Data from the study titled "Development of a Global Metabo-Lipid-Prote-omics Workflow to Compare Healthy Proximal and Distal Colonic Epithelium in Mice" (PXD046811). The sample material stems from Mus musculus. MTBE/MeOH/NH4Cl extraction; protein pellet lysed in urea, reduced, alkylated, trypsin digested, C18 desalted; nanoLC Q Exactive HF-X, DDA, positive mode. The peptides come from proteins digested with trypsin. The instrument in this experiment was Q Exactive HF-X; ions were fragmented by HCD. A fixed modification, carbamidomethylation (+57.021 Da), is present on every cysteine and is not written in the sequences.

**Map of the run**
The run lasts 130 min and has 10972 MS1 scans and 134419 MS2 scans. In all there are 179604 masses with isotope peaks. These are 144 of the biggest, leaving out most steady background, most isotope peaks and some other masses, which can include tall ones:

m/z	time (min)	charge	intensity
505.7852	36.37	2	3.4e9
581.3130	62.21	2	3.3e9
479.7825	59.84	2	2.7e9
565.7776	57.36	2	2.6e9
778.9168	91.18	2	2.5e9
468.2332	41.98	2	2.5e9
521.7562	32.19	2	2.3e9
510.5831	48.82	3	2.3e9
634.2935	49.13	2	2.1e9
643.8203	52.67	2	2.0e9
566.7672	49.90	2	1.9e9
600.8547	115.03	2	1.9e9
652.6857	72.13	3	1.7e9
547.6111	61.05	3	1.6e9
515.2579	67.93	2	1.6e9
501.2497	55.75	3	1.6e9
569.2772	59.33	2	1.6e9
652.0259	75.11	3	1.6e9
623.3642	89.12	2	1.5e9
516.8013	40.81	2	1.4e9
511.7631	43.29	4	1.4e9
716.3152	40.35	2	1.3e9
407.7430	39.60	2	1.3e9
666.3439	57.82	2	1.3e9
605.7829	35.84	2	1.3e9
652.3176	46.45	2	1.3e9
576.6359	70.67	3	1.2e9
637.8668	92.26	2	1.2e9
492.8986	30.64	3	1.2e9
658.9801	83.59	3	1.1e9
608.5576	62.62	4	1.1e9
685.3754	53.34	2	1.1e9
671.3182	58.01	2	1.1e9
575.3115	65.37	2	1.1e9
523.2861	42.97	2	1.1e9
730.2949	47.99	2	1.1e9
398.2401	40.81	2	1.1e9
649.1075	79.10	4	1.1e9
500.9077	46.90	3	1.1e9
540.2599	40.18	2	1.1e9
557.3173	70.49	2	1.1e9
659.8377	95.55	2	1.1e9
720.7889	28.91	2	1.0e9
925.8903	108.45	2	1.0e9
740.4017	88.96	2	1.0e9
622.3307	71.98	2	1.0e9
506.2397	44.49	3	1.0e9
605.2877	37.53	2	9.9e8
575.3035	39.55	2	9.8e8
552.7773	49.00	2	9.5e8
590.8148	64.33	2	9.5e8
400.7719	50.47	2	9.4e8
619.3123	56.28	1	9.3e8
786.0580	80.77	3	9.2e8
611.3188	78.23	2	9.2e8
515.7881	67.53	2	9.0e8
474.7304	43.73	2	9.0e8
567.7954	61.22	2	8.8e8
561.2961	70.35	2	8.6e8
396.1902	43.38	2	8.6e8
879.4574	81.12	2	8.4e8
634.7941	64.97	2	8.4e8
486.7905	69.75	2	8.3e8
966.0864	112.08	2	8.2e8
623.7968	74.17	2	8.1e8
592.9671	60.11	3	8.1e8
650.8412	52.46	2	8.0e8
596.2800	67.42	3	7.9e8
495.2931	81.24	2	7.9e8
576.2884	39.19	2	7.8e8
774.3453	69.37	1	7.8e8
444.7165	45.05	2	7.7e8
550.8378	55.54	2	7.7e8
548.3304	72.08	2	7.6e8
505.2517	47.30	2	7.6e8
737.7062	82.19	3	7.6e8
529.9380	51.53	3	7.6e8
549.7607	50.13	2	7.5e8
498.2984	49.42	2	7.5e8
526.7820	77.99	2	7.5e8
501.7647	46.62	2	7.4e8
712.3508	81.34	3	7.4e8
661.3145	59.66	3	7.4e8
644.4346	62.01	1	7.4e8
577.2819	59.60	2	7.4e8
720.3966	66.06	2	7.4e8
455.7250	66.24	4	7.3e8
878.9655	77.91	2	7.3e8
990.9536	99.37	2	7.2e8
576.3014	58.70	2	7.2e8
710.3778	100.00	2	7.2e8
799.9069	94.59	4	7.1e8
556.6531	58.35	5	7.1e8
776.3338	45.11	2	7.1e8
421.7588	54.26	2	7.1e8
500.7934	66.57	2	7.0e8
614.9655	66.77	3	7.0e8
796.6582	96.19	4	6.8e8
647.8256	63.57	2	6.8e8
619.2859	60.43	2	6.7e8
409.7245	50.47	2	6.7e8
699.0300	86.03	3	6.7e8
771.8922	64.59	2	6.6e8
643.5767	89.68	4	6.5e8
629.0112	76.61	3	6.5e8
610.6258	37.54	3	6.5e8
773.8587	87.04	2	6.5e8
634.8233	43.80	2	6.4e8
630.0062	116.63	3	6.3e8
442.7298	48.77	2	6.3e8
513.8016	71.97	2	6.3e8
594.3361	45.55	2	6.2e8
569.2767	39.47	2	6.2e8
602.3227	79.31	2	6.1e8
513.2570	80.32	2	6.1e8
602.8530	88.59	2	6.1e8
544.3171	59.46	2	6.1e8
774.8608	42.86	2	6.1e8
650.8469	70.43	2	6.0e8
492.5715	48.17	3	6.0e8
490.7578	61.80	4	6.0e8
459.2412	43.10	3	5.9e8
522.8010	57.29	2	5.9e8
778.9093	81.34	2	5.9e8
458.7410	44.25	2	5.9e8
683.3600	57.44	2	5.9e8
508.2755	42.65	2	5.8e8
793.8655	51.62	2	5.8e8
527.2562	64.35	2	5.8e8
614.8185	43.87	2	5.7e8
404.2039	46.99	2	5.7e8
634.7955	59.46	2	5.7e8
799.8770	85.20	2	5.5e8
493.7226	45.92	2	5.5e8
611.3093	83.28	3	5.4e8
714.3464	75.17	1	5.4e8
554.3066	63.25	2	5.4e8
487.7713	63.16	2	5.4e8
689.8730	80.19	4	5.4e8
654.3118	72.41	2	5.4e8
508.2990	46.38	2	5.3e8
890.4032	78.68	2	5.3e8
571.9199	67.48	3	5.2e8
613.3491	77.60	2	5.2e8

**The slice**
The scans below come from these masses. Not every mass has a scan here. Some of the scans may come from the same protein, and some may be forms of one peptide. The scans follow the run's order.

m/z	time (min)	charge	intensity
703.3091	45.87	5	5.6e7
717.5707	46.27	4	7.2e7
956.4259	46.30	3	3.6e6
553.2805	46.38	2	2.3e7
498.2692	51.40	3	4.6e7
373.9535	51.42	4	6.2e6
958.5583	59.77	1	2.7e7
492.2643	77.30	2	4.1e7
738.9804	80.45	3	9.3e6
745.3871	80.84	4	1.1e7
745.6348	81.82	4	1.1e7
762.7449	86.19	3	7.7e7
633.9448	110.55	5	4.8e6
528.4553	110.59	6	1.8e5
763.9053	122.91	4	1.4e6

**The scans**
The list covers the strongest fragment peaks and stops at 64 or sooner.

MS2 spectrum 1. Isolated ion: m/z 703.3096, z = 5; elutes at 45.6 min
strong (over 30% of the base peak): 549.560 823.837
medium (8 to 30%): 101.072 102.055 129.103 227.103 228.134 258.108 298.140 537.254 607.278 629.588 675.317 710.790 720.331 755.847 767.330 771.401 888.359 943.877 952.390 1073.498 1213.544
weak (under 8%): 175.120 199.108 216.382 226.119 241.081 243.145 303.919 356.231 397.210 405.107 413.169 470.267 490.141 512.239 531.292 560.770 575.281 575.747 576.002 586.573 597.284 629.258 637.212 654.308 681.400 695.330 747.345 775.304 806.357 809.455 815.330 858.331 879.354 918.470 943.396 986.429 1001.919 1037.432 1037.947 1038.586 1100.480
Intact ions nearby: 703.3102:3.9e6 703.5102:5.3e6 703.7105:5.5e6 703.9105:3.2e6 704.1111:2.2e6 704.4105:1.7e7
Match: INKPEVQCEDPEAVQEPESCSEHRAECER (fairly high)
Fragment matches: 101.07 (imm Q); 102.06 (imm E); 175.12 (y1); 199.11 (int(PE-CO)); 227.10 (int(PE)); 228.13 (b2); 243.15 (int(NK)); 258.11 (int(QE)); 298.14 (int(PEA)); 356.23 (b3); 397.21 (int(PEAV)); 405.11 (int(CED)); 413.17 (int(DPEA)); 549.56 (y13+++); 607.28 (b10++); 654.31 (int(PEAVQE)); 681.40 (b6); 710.79 (y11++); 720.33 (b12++); 755.85 (b13++); 767.33 (y19+++); 775.30 (y12++); 809.46 (b7); 815.33 (y13-NH3++); 823.84 (y13++); 879.35 (y14-H2O++); 888.36 (y14++); 943.40 (y15-H2O++); 943.88 (y15-NH3++); 952.39 (y15++); 1001.92 (y16++); 1037.43 (y17++); 1213.54 (b10)

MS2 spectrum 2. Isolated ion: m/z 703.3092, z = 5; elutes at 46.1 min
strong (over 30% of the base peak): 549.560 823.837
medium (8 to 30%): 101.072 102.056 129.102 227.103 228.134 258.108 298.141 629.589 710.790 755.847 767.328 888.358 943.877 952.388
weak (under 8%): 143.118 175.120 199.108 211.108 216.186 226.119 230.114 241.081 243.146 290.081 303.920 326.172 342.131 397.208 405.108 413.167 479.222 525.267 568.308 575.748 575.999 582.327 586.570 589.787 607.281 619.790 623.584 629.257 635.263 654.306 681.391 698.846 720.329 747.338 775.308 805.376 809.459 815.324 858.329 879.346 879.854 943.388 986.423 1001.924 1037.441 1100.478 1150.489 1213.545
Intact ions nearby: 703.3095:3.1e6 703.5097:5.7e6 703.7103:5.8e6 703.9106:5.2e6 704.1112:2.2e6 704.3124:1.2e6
The same precursor as scan 1. Recurring here: scan 1's y12++, y13++, y13+++, y14++, y15++, y16++, y17++ and y19+++.
Match: INKPEVQCEDPEAVQEPESCSEHRAECER (high)
Fragment matches: 101.07 (imm Q); 102.06 (imm E); 175.12 (y1); 199.11 (int(PE-CO)); 211.11 (b2-NH3); 227.10 (int(PE)); 228.13 (b2); 230.11 (int(QE-CO)); 243.15 (int(NK)); 258.11 (int(QE)); 290.08 (int(CE)); 298.14 (int(PEA)); 326.17 (int(PEV)); 342.13 (int(EDP)); 397.21 (int(PEAV)); 405.11 (int(CED)); 413.17 (int(DPEA)); 479.22 (y7++); 525.27 (int(PEAVQ)); 549.56 (y13+++); 582.33 (b5); 607.28 (b10++); 635.26 (y15+++); 654.31 (int(PEAVQE)); 681.39 (b6); 710.79 (y11++); 720.33 (b12++); 747.34 (b13-NH3++); 755.85 (b13++); 767.33 (y19+++); 775.31 (y12++); 805.38 (b14++); 809.46 (b7); 815.32 (y13-NH3++); 823.84 (y13++); 879.35 (y14-H2O++); 879.85 (y14-H2O++ 13C); 888.36 (y14++); 943.39 (y15-H2O++); 943.88 (y15-NH3++); 952.39 (y15++); 1001.92 (y16++); 1037.44 (y17++); 1150.49 (y19++); 1213.55 (b10)

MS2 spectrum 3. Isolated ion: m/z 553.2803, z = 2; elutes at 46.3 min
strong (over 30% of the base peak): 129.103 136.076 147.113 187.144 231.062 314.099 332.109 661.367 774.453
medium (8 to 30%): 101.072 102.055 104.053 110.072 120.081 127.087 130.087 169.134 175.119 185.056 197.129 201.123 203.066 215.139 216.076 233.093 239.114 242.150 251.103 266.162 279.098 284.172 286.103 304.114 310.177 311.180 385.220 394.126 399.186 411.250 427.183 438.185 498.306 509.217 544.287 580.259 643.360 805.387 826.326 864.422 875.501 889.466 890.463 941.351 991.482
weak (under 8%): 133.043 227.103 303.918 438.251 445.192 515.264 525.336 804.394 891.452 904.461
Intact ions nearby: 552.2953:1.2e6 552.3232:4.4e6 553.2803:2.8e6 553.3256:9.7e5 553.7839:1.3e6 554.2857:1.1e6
Match: DDTIYLTHK (high)
Fragment matches: 110.07 (imm H); 129.10 (y1-H2O); 130.09 (y1-NH3); 136.08 (imm Y); 147.11 (y1); 187.14 (int(TI-CO)); 197.13 (int(TI-H2O)); 203.07 (a2); 215.14 (int(TI)); 231.06 (b2); 239.11 (int(TH)); 266.16 (y2-H2O); 284.17 (y2); 304.11 (a3); 314.10 (b3-H2O); 332.11 (b3); 385.22 (y3); 427.18 (b4-H2O); 438.25 (y7++); 445.19 (b4); 498.31 (y4); 515.26 (int(YLTH)); 643.36 (y5-H2O); 661.37 (y5); 774.45 (y6); 875.50 (y7)
Further peaks fit a co-eluting peptide: YDDMAACMK, 2+, precursor 552.71. Ions: 279.10 (b2); 394.13 (b3); 438.19 (y3); 580.26 (y5); 826.33 (y7); 941.35 (y8)

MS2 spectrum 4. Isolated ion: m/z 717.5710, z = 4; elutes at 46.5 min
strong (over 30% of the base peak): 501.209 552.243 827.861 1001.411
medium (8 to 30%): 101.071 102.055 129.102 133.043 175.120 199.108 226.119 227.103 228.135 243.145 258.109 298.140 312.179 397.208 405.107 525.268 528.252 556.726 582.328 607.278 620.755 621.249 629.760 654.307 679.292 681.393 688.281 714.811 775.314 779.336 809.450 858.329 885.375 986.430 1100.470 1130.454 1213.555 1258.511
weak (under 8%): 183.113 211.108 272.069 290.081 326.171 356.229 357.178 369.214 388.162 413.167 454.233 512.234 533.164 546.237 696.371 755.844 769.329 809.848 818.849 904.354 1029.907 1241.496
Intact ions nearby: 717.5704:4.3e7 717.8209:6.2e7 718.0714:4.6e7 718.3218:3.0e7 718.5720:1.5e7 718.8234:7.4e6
Compared with scan 2, the neutral mass is about 645.25 Da lighter. Recurring here: that scan's b2, b5, b6, b7, b10, b10++, b13++ and y1. Moved by the same mass, divided by the ion's charge: scan 2's y11++ to 388.16 (y6++ here), y13++ to 501.21 (y8++ here), y15++ to 629.76 (y10++ here), y16++ to 679.29 (y11++ here), y17++ to 714.81 (y12++ here).
Match: INKPEVQCEDPEAVQEPESCSEHR (high)
Fragment matches: 101.07 (imm Q); 102.06 (imm E); 133.04 (imm C(cam)); 175.12 (y1); 199.11 (int(PE-CO)); 211.11 (b2-NH3); 227.10 (int(PE)); 228.14 (b2); 243.15 (int(NK)); 258.11 (int(QE)); 272.07 (int(CE-H2O)); 290.08 (int(CE)); 298.14 (int(PEA)); 312.18 (y2); 326.17 (int(PEV)); 356.23 (b3); 357.18 (int(EVQ)); 388.16 (y6++); 397.21 (int(PEAV)); 405.11 (int(CED)); 413.17 (int(DPEA)); 454.23 (int(PEVQ)); 501.21 (y8++); 525.27 (int(PEAVQ)); 528.25 (y4); 533.16 (int(QCED)); 552.24 (y14+++); 556.73 (y9-H2O++); 582.33 (b5); 607.28 (b10++); 620.76 (y10-H2O++); 621.25 (y10-NH3++); 629.76 (y10++); 654.31 (int(PEAVQE)); 679.29 (y11++); 681.39 (b6); 688.28 (y5); 714.81 (y12++); 755.84 (b13++); 775.31 (y6); 779.34 (y13++); 809.45 (b7); 818.85 (y14-H2O++); 827.86 (y14++); 885.38 (y15++); 904.35 (y7); 1001.41 (y8); 1029.91 (y17++); 1130.45 (y9); 1213.56 (b10); 1241.50 (y10-NH3); 1258.51 (y10)

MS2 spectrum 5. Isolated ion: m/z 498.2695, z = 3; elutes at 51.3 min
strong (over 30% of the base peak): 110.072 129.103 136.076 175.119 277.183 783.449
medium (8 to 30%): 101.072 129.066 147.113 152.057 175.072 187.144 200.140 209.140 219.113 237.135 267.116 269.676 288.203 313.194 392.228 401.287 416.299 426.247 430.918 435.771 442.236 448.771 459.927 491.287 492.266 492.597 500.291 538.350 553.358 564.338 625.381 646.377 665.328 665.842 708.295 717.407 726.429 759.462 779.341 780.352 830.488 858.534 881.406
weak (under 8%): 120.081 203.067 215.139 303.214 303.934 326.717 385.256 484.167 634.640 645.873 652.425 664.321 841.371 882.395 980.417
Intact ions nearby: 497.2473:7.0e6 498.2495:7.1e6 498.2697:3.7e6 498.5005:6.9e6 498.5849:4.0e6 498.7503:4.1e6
Match: DSYKEFAVHLKR (high)
Fragment matches: 110.07 (imm H); 120.08 (imm F); 136.08 (imm Y); 175.07 (a2); 175.12 (y1); 200.14 (y3-NH3++); 203.07 (b2); 209.14 (int(VH-CO)); 219.11 (int(FA)); 237.14 (int(VH)); 277.18 (y4++); 303.21 (y2); 326.72 (y5++); 416.30 (y3); 430.92 (y10+++); 435.77 (y7++); 459.93 (y11+++); 491.29 (y8-H2O++); 492.27 (precursor-H2O+++); 492.60 (precursor-NH3+++); 500.29 (y8++); 553.36 (y4); 564.34 (y9++); 645.87 (y10++); 646.38 (y10++ 13C); 652.43 (y5); 841.37 (b7)

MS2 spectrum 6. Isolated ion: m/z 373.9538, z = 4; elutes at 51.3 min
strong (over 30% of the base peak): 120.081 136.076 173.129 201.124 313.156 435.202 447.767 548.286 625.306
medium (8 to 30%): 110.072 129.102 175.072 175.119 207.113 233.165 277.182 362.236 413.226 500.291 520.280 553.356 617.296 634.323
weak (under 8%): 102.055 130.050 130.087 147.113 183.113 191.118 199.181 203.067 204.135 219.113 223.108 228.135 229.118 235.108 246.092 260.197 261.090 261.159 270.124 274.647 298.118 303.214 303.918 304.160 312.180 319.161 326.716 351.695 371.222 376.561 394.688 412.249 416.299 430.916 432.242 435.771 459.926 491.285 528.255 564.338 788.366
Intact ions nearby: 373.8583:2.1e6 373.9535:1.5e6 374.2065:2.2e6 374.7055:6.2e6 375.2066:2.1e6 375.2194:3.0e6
Same neutral mass as scan 5, at another charge and at about the same time. Shared peaks include scan 5's y4, y4++, y5++, y7++, y8++, y9++, y10+++ and y11+++.
Match: DSYKEFAVHLKR (high)
Fragment matches: 102.06 (imm E); 110.07 (imm H); 120.08 (imm F); 136.08 (imm Y); 175.07 (a2); 175.12 (y1); 203.07 (b2); 277.18 (y4++); 303.21 (y2); 326.72 (y5++); 362.24 (y6++); 376.56 (y9+++); 416.30 (y3); 430.92 (y10+++); 435.77 (y7++); 459.93 (y11+++); 491.29 (y8-H2O++); 500.29 (y8++); 553.36 (y4); 564.34 (y9++)
Further peaks fit a co-eluting peptide: LFAYPDTHR, 3+, precursor 373.86. Ions: 261.16 (b2); 312.18 (y2); 413.23 (y3); 528.26 (y4); 625.31 (y5); 788.37 (y6)

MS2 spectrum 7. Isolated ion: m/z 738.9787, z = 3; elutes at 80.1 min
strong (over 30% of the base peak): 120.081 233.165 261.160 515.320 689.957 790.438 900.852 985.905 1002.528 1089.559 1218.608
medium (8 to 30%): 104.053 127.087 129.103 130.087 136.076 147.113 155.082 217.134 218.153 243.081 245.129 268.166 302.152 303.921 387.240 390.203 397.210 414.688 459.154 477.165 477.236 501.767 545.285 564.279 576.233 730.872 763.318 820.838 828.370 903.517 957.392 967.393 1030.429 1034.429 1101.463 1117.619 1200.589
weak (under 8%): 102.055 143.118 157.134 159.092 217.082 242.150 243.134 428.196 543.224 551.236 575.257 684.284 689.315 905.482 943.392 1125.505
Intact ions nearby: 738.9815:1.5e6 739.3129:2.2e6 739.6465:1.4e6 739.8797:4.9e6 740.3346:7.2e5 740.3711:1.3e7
Match: FPGLCDYNFASDCRDSYK (high)
Fragment matches: 120.08 (imm F); 129.10 (y1-H2O); 130.09 (y1-NH3); 136.08 (imm Y); 147.11 (y1); 217.13 (a2); 245.13 (b2); 268.17 (int(PGL)); 302.15 (b3); 397.21 (y3); 414.69 (y6++); 428.20 (int(PGLC)); 543.22 (int(PGLCD)); 551.24 (y9++); 575.26 (b5); 689.96 (y17+++); 763.32 (y12++); 820.84 (y13++); 828.37 (y6); 900.85 (y14++); 943.39 (y7); 957.39 (y15++); 967.39 (b8); 985.91 (y16++); 1030.43 (y8); 1034.43 (y17++); 1101.46 (y9)

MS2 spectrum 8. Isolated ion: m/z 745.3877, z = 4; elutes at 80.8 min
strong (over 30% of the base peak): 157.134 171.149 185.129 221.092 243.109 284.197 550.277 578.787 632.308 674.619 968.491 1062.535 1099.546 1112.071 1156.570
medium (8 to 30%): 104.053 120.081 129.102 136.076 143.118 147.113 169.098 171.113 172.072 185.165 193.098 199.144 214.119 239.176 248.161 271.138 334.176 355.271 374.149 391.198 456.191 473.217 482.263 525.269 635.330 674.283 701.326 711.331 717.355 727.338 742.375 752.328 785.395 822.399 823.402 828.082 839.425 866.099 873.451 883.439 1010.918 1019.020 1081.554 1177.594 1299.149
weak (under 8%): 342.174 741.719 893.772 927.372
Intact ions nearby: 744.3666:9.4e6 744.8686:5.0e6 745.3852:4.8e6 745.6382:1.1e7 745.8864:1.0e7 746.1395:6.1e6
Match: LAVVNGAMVSTPHYSSGLLIEKNDAYTK (high)
Fragment matches: 104.05 (imm M); 129.10 (y1-H2O); 136.08 (imm Y); 143.12 (int(AV-CO)); 147.11 (y1); 157.13 (a2); 171.11 (int(AV)); 171.15 (int(VV-CO)); 172.07 (int(NG)); 185.13 (b2); 199.14 (int(VV)); 214.12 (int(VN)); 243.11 (int(NGA)); 248.16 (y2); 271.14 (int(VNG)); 284.20 (b3); 374.15 (int(NGAM)); 482.26 (y4); 711.33 (y6); 741.72 (y20+++); 785.40 (y21+++); 822.40 (y7-NH3); 828.08 (y23+++); 839.43 (y7); 866.10 (y24+++); 968.49 (y17++); 1019.02 (y18++); 1062.54 (y19++); 1081.55 (y9); 1112.07 (y20++); 1177.59 (y21++)
Further peaks fit a co-eluting peptide: GYLGPEQLPDCLK, 2+, precursor 745.37. Ions: 221.09 (b2); 334.18 (b3); 391.20 (b4); 632.31 (y5); 873.45 (y7); 1099.55 (y9); 1156.57 (y10)

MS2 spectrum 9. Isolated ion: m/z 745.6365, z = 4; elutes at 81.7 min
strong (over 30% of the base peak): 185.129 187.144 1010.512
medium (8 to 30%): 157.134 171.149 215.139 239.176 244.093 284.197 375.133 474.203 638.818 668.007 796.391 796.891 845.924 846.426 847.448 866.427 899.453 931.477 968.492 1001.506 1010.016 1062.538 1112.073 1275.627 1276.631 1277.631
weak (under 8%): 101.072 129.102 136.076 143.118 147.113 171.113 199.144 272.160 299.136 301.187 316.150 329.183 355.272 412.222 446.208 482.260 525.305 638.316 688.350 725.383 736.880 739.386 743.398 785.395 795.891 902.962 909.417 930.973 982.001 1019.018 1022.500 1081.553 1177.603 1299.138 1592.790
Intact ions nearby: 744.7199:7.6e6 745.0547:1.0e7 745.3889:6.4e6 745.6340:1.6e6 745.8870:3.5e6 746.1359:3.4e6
Compared with scan 8, this peptide measures about 1.00 Da heavier. Recurring here: that scan's y4, y9, y17++, y18++, y19++, y20++, y21++ and y21+++. Moved by the same mass, divided by the ion's charge: scan 8's y24+++ to 866.43.
Match: LAVVN[Deamidated]GAMVSTPHYSSGLLIEKNDAYTK (medium)
Fragment matches: 129.10 (y1-H2O); 136.08 (imm Y); 147.11 (y1); 157.13 (a2); 185.13 (b2); 244.09 (int(N[Deamidated]GA)); 284.20 (b3); 375.13 (int(N[Deamidated]GAM)); 482.26 (y4); 739.39 (b8-H2O); 785.40 (y21+++); 866.43 (y24+++); 899.45 (y25+++); 968.49 (y17++); 1010.02 (y18-H2O++); 1010.51 (y18-NH3++); 1019.02 (y18++); 1062.54 (y19++); 1081.55 (y9); 1112.07 (y20++); 1177.60 (y21++); 1276.63 (b25-NH3++); 1299.14 (y24++)

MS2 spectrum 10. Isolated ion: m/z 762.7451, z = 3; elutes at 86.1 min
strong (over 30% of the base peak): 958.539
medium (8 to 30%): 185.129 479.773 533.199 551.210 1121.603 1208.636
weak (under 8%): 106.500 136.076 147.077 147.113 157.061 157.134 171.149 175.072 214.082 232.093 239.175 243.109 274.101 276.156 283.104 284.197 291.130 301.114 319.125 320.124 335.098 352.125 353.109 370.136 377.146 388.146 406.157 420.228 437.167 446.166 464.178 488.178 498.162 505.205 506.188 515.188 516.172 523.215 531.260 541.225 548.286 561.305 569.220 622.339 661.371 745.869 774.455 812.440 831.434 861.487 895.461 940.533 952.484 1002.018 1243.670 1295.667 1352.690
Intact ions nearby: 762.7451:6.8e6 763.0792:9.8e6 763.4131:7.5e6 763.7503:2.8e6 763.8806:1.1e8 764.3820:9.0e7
Against scan 8, this peptide measures about 692.31 Da lighter. Recurring here: scan 8's b2, b3 and y1. Shifted by that mass, divided by the ion's charge: scan 8's y17++ to 622.34 (y11++ here), y21++ to 831.43 (y15++ here).
Match: LAVVNGAMVSTPHYSSGLLIEK (fairly high)
Fragment matches: 136.08 (imm Y); 147.11 (y1); 157.13 (a2); 185.13 (b2); 276.16 (y2); 284.20 (b3); 622.34 (y11++); 831.43 (y15++); 895.46 (y17++); 952.48 (y18++); 1002.02 (y19++); 1243.67 (y11)

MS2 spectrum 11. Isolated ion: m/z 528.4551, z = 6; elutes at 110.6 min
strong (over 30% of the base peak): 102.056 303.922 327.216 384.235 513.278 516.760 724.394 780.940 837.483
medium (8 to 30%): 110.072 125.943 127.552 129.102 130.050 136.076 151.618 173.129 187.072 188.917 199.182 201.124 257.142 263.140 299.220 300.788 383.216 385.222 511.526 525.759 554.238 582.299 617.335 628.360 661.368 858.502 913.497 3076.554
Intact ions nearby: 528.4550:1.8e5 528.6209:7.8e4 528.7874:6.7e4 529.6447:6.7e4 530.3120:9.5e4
Match: RGLGEAGGHSQIESILITIKDDTIYLTHK (fairly high)
Fragment matches: 102.06 (imm E); 110.07 (imm H); 129.10 (y1-H2O); 136.08 (imm Y); 173.13 (int(SI-CO)); 187.07 (int(GE)); 201.12 (int(SI)); 257.14 (b5++); 299.22 (a3); 327.22 (b3); 384.24 (b4); 385.22 (y3); 513.28 (b5); 516.76 (b11-H2O++); 525.76 (b11++); 582.30 (b12++); 617.34 (y10++); 661.37 (y5); 724.39 (y12++); 780.94 (y13++); 837.48 (y14++)

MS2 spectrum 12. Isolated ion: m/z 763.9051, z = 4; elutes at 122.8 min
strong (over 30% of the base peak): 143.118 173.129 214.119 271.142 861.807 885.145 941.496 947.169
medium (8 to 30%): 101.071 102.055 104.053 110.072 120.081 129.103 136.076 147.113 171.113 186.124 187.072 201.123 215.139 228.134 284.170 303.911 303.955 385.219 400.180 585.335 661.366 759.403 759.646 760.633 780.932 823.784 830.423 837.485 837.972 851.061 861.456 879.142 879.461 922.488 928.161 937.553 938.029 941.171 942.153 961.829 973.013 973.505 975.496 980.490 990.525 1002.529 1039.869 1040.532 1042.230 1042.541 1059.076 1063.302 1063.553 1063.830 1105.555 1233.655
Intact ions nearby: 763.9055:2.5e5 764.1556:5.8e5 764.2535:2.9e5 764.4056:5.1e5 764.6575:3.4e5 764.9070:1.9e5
Compared with scan 11, the neutral mass is about 113.10 Da lighter. The peaks in common include scan 11's y3, y5, y13++ and y14++. Moved by the same mass: scan 11's b3 to 214.12 (b2 here), b4 to 271.14 (b3 here), b5 to 400.18 (b4 here).
Match: [Carbamyl]-GLGEAGGHSQIESILITIKDDTIYLTHK (medium)
Fragment matches: 101.07 (imm Q); 102.06 (imm E); 110.07 (imm H); 129.10 (y1-H2O); 136.08 (imm Y); 143.12 (int(LG-CO)); 147.11 (y1); 171.11 (int(LG)); 173.13 (int(SI-CO)); 186.12 (a2); 187.07 (int(GE)); 201.12 (int(SI)); 214.12 (b2); 215.14 (int(IT)); 271.14 (b3); 284.17 (y2); 385.22 (y3); 400.18 (b4); 661.37 (y5); 759.40 (precursor-H2O++++); 759.65 (precursor-NH3++++); 780.93 (y13++); 837.49 (y14++); 861.46 (y23+++); 885.15 (y24+++); 928.16 (y25+++); 937.55 (y16++); 947.17 (y26+++); 973.51 (y8-NH3); 990.53 (y8); 1105.56 (y9); 1233.66 (y10)

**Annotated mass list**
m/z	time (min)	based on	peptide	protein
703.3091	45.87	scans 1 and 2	INKPEVQCEDPEAVQEPESCSEHRAECER	Muc2
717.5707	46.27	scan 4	INKPEVQCEDPEAVQEPESCSEHR	Muc2
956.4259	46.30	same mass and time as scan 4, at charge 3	INKPEVQCEDPEAVQEPESCSEHR	Muc2
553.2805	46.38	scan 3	DDTIYLTHK	Muc2
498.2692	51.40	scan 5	DSYKEFAVHLKR	Muc2
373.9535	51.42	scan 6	DSYKEFAVHLKR	Muc2
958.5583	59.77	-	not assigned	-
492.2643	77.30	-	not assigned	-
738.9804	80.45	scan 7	FPGLCDYNFASDCRDSYK	Muc2
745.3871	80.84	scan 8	LAVVNGAMVSTPHYSSGLLIEKNDAYTK	Muc2
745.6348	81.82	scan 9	LAVVN[Deamidated]GAMVSTPHYSSGLLIEKNDAYTK (uncertain)	Muc2, if the peptide is right
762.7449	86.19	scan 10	LAVVNGAMVSTPHYSSGLLIEK	Muc2
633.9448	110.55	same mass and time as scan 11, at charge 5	RGLGEAGGHSQIESILITIKDDTIYLTHK	Muc2
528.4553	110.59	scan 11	RGLGEAGGHSQIESILITIKDDTIYLTHK	Muc2
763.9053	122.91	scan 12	[Carbamyl]-GLGEAGGHSQIESILITIKDDTIYLTHK (uncertain)	Muc2, if the peptide is right

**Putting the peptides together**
- Scans 1, 2, 3, 4, 5, 6, 7, 8, 10 and 11: 8 peptides of Mucin-2 (Muc2, Q80Z19). These scans cover residues 52-133 and 197-225 of its 4576 residues. Scans 9 and 12 may belong here too.